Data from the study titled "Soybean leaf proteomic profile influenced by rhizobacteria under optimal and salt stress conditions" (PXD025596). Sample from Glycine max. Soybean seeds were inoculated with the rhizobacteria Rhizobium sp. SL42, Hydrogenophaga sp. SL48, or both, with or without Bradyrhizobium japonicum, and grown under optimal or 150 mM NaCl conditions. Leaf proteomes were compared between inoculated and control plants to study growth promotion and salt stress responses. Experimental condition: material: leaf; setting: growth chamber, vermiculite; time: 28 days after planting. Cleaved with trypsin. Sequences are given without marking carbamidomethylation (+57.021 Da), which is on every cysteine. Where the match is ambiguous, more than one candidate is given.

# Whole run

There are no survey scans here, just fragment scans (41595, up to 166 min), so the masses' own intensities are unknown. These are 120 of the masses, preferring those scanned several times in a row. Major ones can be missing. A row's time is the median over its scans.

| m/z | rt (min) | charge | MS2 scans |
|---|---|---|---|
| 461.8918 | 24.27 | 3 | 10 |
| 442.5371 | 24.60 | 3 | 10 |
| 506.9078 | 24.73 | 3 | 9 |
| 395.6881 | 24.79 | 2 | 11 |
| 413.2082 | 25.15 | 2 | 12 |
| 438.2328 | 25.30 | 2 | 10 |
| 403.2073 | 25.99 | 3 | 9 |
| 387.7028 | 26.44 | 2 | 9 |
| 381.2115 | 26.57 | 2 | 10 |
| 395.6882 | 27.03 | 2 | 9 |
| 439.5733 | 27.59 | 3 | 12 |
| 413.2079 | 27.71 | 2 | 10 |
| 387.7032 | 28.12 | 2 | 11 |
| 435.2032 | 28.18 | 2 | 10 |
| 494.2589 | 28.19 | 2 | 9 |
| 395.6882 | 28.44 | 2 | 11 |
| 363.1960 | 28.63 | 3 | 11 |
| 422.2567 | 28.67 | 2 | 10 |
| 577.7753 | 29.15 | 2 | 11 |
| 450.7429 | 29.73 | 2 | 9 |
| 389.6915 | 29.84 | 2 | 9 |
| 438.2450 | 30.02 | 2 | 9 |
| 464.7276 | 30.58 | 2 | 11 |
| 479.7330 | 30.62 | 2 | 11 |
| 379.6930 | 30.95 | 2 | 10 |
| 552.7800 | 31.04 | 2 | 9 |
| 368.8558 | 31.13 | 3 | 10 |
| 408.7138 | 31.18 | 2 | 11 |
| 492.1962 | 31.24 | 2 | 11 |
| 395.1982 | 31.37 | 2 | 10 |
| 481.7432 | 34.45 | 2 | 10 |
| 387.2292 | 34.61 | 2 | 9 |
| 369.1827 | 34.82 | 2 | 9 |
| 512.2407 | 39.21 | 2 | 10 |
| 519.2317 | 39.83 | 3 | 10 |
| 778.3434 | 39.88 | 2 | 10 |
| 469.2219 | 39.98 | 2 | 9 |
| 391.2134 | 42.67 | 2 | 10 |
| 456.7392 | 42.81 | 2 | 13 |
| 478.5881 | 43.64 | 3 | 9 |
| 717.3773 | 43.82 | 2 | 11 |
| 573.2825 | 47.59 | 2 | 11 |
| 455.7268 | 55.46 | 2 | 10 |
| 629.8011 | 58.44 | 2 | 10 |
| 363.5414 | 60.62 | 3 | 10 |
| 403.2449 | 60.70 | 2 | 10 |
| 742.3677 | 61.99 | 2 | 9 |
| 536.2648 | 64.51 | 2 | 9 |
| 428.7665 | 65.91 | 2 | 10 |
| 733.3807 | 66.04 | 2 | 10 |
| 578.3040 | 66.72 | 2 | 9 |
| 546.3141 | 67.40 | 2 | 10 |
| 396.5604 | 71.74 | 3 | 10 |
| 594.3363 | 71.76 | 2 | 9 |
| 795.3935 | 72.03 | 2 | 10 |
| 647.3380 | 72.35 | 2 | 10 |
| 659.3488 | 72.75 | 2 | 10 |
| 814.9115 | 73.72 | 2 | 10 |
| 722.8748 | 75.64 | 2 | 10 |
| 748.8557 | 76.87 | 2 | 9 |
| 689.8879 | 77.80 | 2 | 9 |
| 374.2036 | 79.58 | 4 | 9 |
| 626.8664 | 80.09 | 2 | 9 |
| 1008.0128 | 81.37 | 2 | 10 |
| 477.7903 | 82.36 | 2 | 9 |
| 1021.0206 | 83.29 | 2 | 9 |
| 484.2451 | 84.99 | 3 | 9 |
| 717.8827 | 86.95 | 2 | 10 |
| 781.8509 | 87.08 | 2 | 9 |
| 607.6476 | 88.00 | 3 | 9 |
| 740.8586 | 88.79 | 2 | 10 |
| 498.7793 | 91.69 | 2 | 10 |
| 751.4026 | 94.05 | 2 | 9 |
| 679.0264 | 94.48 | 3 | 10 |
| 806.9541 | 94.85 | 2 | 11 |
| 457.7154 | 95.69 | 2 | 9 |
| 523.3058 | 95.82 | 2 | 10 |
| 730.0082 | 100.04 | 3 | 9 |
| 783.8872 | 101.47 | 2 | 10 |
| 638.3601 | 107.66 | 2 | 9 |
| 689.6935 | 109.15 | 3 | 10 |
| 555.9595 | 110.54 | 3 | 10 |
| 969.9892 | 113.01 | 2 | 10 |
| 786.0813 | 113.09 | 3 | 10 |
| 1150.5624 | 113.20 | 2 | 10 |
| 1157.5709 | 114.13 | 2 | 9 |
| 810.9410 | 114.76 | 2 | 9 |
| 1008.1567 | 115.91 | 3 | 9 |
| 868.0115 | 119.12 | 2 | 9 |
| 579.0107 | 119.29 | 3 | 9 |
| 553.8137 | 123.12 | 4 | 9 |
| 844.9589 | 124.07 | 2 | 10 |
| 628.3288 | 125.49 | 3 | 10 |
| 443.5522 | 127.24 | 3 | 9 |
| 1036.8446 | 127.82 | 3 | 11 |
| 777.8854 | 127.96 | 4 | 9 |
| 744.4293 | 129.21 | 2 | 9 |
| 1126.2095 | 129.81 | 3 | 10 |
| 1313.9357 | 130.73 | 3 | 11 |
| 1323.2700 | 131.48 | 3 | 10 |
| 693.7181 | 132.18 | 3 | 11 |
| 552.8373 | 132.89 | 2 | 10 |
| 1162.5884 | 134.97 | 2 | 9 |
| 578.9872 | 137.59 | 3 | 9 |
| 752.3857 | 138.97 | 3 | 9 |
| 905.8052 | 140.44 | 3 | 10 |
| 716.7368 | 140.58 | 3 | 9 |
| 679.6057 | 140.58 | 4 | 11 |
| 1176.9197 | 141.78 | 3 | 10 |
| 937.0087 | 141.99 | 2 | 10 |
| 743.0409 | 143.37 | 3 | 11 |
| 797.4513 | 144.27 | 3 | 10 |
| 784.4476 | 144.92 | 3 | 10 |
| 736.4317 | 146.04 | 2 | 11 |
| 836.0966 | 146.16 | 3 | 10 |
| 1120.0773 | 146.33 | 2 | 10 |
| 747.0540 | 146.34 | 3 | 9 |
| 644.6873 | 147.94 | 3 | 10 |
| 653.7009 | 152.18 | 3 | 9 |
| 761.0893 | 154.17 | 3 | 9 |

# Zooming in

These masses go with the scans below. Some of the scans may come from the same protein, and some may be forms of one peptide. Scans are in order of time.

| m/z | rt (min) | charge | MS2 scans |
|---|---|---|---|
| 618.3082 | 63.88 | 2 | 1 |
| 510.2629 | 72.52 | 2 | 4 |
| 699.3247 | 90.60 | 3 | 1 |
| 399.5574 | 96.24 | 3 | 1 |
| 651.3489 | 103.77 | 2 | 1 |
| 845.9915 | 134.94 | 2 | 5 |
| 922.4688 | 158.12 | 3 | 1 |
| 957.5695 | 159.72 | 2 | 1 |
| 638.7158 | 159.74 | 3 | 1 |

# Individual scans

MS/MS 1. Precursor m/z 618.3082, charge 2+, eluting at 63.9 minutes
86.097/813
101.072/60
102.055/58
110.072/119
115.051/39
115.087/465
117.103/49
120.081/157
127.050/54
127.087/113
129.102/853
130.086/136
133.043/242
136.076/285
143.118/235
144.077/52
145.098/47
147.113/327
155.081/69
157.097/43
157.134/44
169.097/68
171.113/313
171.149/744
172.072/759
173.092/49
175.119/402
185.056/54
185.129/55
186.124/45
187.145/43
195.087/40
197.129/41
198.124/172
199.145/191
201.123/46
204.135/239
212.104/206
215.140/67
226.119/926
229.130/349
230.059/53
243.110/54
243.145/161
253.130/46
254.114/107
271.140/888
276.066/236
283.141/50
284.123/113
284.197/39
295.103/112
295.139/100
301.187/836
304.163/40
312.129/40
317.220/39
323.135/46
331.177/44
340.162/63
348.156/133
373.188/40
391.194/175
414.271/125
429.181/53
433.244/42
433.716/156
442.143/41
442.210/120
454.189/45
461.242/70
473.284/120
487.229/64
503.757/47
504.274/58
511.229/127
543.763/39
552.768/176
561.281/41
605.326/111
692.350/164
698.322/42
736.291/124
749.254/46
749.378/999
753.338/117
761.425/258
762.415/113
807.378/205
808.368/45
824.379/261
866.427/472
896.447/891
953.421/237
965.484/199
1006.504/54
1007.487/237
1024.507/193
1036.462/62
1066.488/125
Matched peaks:
ion	m/z
y7	749.378
y8	896.447
imm L/I	86.097
y1	175.119
y9-NH3	1007.487
b3	212.104
y9	1024.507
y10-NH3^2	552.768
y3	391.194
y6	692.350
imm F	120.081
y5	605.326
b5	487.229
b4	340.162
imm Q	101.072
imm E	102.055
y4	504.274
y9-H2O	1006.504
internal-GPQ	283.141
y9-H2O^2	503.757
b4-NH3	323.135
y10^2	561.281
y3-H2O	373.188
y2	304.163
b2	115.051
Assignment: GGPQFGSTISER (probable, 90%)
Source protein: NAD-dependent epimerase/dehydratase domain-containing protein (LOC100796585, I1LYP7)

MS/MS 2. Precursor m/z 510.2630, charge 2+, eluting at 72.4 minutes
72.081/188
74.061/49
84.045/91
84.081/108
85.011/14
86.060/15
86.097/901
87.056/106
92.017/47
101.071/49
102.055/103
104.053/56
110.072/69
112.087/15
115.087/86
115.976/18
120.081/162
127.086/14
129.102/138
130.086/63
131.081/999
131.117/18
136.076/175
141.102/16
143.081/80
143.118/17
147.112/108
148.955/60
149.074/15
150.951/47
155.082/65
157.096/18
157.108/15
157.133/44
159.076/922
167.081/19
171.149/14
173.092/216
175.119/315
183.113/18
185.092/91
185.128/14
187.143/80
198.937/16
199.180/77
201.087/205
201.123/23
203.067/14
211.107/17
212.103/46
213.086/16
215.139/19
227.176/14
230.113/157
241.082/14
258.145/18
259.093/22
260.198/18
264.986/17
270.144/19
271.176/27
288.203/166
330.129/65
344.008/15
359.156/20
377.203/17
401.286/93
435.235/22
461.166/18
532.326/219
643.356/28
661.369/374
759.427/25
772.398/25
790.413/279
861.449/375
Matched peaks:
ion	m/z
a2	131.081
b2	159.076
imm L/I	86.097
y7	861.449
y5	661.369
y1	175.119
y6	790.413
y4	532.326
internal-AE-CO	173.092
internal-AE	201.087
y2	288.203
b3	230.113
imm E	102.055
y3	401.286
imm E-H2O	84.045
internal-AA-CO	115.087
internal-AA	143.081
internal-IL-CO	199.180
internal-AEE	330.129
imm M	104.053
b3-H2O	212.103
y5-H2O	643.356
y2-NH3	271.176
y6-H2O	772.398
internal-EE	259.093
b4	359.156
y1-H2O	157.108
imm R-NH3	112.087
internal-IL	227.176
internal-EE-H2O	241.082
Assignment: SAAEEMILR (confident, 99%)
Source protein: NAD-dependent epimerase/dehydratase domain-containing protein (LOC100796585, I1LYP7)

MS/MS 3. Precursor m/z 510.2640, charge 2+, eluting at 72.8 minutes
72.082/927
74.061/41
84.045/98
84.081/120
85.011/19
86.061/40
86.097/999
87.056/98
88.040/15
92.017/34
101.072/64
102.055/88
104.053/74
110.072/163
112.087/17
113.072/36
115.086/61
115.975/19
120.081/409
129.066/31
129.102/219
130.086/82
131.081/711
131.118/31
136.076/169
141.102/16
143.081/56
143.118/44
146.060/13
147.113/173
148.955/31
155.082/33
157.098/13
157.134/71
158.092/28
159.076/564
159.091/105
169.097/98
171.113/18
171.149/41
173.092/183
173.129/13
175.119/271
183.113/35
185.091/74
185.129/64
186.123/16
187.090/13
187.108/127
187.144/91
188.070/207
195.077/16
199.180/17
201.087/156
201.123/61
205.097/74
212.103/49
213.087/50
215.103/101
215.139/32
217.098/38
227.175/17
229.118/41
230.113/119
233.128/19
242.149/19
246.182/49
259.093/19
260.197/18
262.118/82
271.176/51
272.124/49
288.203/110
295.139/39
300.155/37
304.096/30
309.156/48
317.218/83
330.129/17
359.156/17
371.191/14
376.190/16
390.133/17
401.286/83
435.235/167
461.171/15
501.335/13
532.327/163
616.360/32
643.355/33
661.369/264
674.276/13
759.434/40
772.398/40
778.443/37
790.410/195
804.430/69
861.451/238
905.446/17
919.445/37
The same precursor as scan 2 and at about the same time. The peaks in common include scan 2's b4, y1, y2, y3, y4, y5, y6 and y7.
Matched peaks:
ion	m/z
imm L/I	86.097
a2	131.081
b2	159.076
y1	175.119
y5	661.369
y7	861.451
y6	790.410
internal-AE-CO	173.092
y4	532.327
internal-AE	201.087
b3	230.113
y2	288.203
imm E-H2O	84.045
imm E	102.055
y3	401.286
imm M	104.053
internal-AA-CO	115.086
internal-AA	143.081
y2-NH3	271.176
b3-H2O	212.103
internal-AAE	272.124
y6-H2O	772.398
y5-H2O	643.355
y1-NH3	158.092
internal-EE	259.093
internal-EEM	390.133
b4	359.156
internal-AEE	330.129
internal-IL	227.175
imm R-NH3	112.087
internal-IL-CO	199.180
internal-AEEM	461.171
Assignment: SAAEEMILR (confident, 99%)
Source protein: NAD-dependent epimerase/dehydratase domain-containing protein (LOC100796585, I1LYP7)

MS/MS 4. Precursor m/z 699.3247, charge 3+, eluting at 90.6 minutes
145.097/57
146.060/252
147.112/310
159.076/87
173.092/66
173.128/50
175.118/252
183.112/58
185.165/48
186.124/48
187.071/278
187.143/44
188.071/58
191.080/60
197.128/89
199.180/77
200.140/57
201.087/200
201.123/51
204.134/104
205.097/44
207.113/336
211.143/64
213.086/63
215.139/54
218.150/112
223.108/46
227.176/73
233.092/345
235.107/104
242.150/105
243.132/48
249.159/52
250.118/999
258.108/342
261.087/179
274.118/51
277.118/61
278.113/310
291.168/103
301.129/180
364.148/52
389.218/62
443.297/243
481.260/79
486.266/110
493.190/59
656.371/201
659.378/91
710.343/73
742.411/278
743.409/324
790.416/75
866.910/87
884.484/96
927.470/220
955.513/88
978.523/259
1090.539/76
Matched peaks:
ion	m/z
a2	250.118
y1	147.112
b2	278.113
y8	927.470
b2-NH3	261.087
y2	218.150
y6	659.378
y9	1090.539
y7	790.416
internal-SFEE	493.190
y2-H2O	200.140
internal-SFE	364.148
y2-NH3	201.123
Assignment: NYSFEEVHYHMAEQLAK (probable, 90%)
Source protein: NAD-dependent epimerase/dehydratase domain-containing protein (LOC100796585, I1LYP7)

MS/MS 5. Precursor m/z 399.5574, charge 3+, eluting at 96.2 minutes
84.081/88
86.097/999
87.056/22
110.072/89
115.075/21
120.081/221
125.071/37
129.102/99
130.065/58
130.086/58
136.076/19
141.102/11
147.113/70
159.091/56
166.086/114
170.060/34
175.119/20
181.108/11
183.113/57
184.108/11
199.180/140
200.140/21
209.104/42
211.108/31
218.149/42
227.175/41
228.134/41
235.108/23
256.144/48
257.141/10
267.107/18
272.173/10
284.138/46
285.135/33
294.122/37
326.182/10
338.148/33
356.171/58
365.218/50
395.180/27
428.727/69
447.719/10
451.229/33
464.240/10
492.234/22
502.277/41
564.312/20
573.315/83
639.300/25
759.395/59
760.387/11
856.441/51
Matched peaks:
ion	m/z
imm L/I	86.097
imm F	120.081
a2	199.180
y1-H2O	129.102
imm H	110.072
imm K-NH3	84.081
y5	573.315
y1	147.113
y7^2	428.727
y6	759.395
y1-NH3	130.086
internal-AHF	356.171
y3^2	183.113
imm W	159.091
y7	856.441
y3	365.218
internal-PW-CO	256.144
internal-PW	284.138
internal-AH	209.104
y2	218.149
internal-LN	228.134
y4	502.277
b2	227.175
internal-HF	285.135
internal-WAH	395.180
internal-PWAHF	639.300
internal-PWAH	492.234
imm N	87.056
y2-H2O	200.140
internal-AH-CO	181.108
internal-HF-CO	257.141
Assignment: ILNPWAHFAK (confident, 99%)
Source protein: NAD-dependent epimerase/dehydratase domain-containing protein (LOC100796585, I1LYP7)

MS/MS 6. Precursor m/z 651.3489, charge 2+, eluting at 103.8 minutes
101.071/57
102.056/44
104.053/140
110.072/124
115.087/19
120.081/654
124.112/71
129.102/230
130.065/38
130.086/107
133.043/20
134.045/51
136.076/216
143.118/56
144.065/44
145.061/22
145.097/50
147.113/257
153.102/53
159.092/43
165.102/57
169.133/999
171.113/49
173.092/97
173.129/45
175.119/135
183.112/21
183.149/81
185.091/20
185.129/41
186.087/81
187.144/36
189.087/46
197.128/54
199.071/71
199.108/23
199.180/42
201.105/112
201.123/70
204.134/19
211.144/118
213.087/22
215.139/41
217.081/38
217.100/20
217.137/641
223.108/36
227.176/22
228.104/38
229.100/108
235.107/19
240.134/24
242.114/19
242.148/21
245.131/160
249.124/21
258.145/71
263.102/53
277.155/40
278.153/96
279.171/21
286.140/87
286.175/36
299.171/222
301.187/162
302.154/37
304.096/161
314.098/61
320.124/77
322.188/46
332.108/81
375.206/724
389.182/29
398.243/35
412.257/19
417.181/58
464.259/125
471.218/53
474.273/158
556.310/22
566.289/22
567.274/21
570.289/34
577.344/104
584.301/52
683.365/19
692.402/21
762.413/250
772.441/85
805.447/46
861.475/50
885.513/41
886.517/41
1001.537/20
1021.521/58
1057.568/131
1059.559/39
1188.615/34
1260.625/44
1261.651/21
Matched peaks:
ion	m/z
y3	375.206
a2	217.137
y1	147.113
y1-H2O	129.102
internal-LGQ	299.171
internal-MGD	304.096
b2	245.131
y4	474.273
imm M	104.053
y10	1057.568
y1-NH3	130.086
y2	278.153
internal-GDL	286.140
y7	772.441
b4	417.181
imm Q	101.071
y8+i	886.517
y8	885.513
b3	302.154
internal-GQIV	398.243
y11	1188.615
a4	389.182
internal-LGQI	412.257
Assignment: LMGDLGQIVPMK (confident, 99%)
Source protein: NAD-dependent epimerase/dehydratase domain-containing protein (LOC100796585, I1LYP7)

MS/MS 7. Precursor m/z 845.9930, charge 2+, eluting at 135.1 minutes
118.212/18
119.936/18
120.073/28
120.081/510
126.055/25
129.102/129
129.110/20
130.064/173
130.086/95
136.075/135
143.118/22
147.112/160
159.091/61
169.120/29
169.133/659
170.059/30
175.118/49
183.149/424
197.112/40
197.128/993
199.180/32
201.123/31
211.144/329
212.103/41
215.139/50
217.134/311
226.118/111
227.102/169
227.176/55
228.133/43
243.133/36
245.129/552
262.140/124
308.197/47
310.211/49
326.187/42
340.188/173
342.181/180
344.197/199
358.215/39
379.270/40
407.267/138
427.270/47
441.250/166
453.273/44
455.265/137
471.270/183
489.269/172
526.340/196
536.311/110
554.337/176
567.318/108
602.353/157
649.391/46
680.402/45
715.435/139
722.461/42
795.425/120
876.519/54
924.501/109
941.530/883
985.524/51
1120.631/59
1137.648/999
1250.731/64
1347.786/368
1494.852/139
Matched peaks:
ion	m/z
y10	1137.648
b2	197.128
y8	941.530
a2	169.133
internal-PF	245.129
imm F	120.081
internal-PL-CO	183.149
y12	1347.786
internal-PL	211.144
internal-PF-CO	217.134
b3	344.197
a5	526.340
y8^2	471.270
internal-PFP	342.181
b5	554.337
internal-PEI	340.188
y4	489.269
internal-PE	227.102
b4	441.250
y1	147.112
y5	602.353
y13	1494.852
y6	715.435
internal-PLPV	407.267
internal-PFPL	455.265
y1-H2O	129.102
y2	262.140
internal-PVPEI	536.311
y8-NH3	924.501
y1-NH3	130.086
y11	1250.731
y10-NH3	1120.631
internal-IL	227.176
internal-EI-CO	215.139
internal-LPV	310.211
internal-PLP	308.197
internal-PVPEIL	649.391
internal-PEILNL	680.402
internal-PEIL	453.273
internal-LN	228.133
b3-H2O	326.187
internal-FPL	358.215
internal-EI	243.133
internal-IL-CO	199.180
Assignment: VPFPLPVPEILNLDK (confident, 99%)
Source protein: NAD-dependent epimerase/dehydratase domain-containing protein (LOC100796585, I1LYP7)

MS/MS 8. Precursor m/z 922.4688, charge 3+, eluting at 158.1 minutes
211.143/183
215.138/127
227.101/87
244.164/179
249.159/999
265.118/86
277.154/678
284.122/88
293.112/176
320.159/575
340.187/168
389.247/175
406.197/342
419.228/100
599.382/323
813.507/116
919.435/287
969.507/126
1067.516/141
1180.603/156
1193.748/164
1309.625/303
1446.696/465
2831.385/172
Matched peaks:
ion	m/z
a2	249.159
b2	277.154
y12	1446.696
b3	406.197
y11	1309.625
internal-YE	293.112
y3	389.247
internal-PEI	340.187
y10	1180.603
y9	1067.516
internal-TI	215.138
internal-GPE	284.122
internal-PE	227.101
internal-YE-CO	265.118
Assignment: IYELGGPEIFTVHELADVMFDTIR (probable, 90%)
Source protein: NAD-dependent epimerase/dehydratase domain-containing protein (LOC100796585, I1LYP7)

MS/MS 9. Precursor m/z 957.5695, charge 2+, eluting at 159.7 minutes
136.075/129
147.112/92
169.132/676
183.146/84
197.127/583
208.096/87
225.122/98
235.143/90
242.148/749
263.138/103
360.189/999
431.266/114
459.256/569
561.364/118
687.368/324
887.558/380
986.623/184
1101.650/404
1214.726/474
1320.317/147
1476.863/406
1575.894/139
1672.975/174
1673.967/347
Matched peaks:
ion	m/z
internal-PVY	360.189
b2	242.148
internal-PV-CO	169.132
internal-PV	197.127
internal-PVYV	459.256
y12	1214.726
y14	1476.863
y11	1101.650
y9	887.558
y16+i	1673.967
internal-PVYVID	687.368
y10	986.623
y16	1672.975
imm Y	136.075
y5	561.364
internal-VY	263.138
b2-NH3	225.122
y1	147.112
internal-VY-CO	235.143
Assignment: IQPVYVIDVAAALTSLLK (probable, 90%)
Source protein: NAD-dependent epimerase/dehydratase domain-containing protein (LOC100796585, I1LYP7)

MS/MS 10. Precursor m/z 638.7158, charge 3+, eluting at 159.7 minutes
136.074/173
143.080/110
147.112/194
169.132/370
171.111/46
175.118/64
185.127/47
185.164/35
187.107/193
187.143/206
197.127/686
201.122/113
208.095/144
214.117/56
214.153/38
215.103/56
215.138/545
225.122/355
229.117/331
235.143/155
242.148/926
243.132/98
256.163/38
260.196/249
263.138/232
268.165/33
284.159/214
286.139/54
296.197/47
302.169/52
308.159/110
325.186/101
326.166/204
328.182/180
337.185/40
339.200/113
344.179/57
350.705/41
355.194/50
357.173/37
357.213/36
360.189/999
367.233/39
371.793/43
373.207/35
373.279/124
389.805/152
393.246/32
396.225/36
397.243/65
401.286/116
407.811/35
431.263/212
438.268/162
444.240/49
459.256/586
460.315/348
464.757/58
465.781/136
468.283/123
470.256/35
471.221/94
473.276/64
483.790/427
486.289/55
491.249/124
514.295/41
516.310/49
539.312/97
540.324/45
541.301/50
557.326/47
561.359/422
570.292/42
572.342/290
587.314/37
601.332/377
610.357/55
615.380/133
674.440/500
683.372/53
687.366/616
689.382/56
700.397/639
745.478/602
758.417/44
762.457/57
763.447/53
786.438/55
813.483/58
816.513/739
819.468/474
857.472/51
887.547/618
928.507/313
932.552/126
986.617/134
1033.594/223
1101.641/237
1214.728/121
Same neutral mass as scan 9, in a different charge state and at about the same time. Recurring here: that scan's b2, y1, y5, y9, y10, y11 and y12.
Matched peaks:
ion	m/z
internal-PVY	360.189
b2	242.148
y8	816.513
internal-PV	197.127
b6	700.397
y9	887.547
internal-PVYVID	687.366
y7	745.478
internal-PVYV	459.256
internal-LT	215.138
y6	674.440
y5	561.359
b5	601.332
internal-PV-CO	169.132
b2-NH3	225.122
y4	460.315
internal-ID	229.117
b8	928.507
internal-PVYVI	572.342
y2	260.196
y11	1101.641
internal-VY	263.138
internal-LTS-H2O	284.159
y3^2	187.143
y1	147.112
internal-DV-CO	187.107
internal-VID	328.182
imm Y	136.074
b4	438.268
internal-VY-CO	235.143
y10	986.617
internal-YVID	491.249
y3	373.279
y12	1214.728
b3	339.200
internal-SL	201.122
internal-AA	143.080
internal-QPV	325.186
b7	813.483
internal-DV	215.103
internal-AAA	214.117
internal-DVA	286.139
b6-NH3	683.372
internal-LTS	302.169
internal-AL	185.127
internal-VA	171.111
a2	214.153
internal-AAL	256.163
internal-DVAA	357.173
internal-AALT	357.213
internal-ALTS	373.207
Assignment: IQPVYVIDVAAALTSLLK (confident, 99%)
Source protein: NAD-dependent epimerase/dehydratase domain-containing protein (LOC100796585, I1LYP7)
Probably co-isolated: EITLGFVDLLR [z=2] - y1 175.118, b2 243.132, b3 344.179, y3 401.286, y4 516.310, y5 615.380, y7 819.468, y8 932.552, y9 1033.594

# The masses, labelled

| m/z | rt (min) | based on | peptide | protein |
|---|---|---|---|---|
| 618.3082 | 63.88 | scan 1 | GGPQFGSTISER | NAD-dependent epimerase/dehydratase domain-containing protein (I1LYP7) |
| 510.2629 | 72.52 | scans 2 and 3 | SAAEEMILR | NAD-dependent epimerase/dehydratase domain-containing protein (I1LYP7) |
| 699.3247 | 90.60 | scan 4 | NYSFEEVHYHMAEQLAK | NAD-dependent epimerase/dehydratase domain-containing protein (I1LYP7) |
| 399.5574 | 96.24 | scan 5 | ILNPWAHFAK | NAD-dependent epimerase/dehydratase domain-containing protein (I1LYP7) |
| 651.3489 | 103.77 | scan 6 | LMGDLGQIVPMK | NAD-dependent epimerase/dehydratase domain-containing protein (I1LYP7) |
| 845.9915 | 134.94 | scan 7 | VPFPLPVPEILNLDK | NAD-dependent epimerase/dehydratase domain-containing protein (I1LYP7) |
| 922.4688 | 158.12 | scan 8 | IYELGGPEIFTVHELADVMFDTIR | NAD-dependent epimerase/dehydratase domain-containing protein (I1LYP7) |
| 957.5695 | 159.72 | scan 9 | IQPVYVIDVAAALTSLLK | NAD-dependent epimerase/dehydratase domain-containing protein (I1LYP7) |
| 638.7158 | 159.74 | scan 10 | IQPVYVIDVAAALTSLLK | NAD-dependent epimerase/dehydratase domain-containing protein (I1LYP7) |

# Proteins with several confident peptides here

- Scans 1, 2, 3, 4, 5, 6, 7, 8, 9 and 10: 8 peptides of NAD-dependent epimerase/dehydratase domain-containing protein (LOC100796585, I1LYP7). These scans cover residues 105-116, 147-163, 195-203, 223-232, 247-264, 273-296, 323-337 and 411-422 of its 429 residues.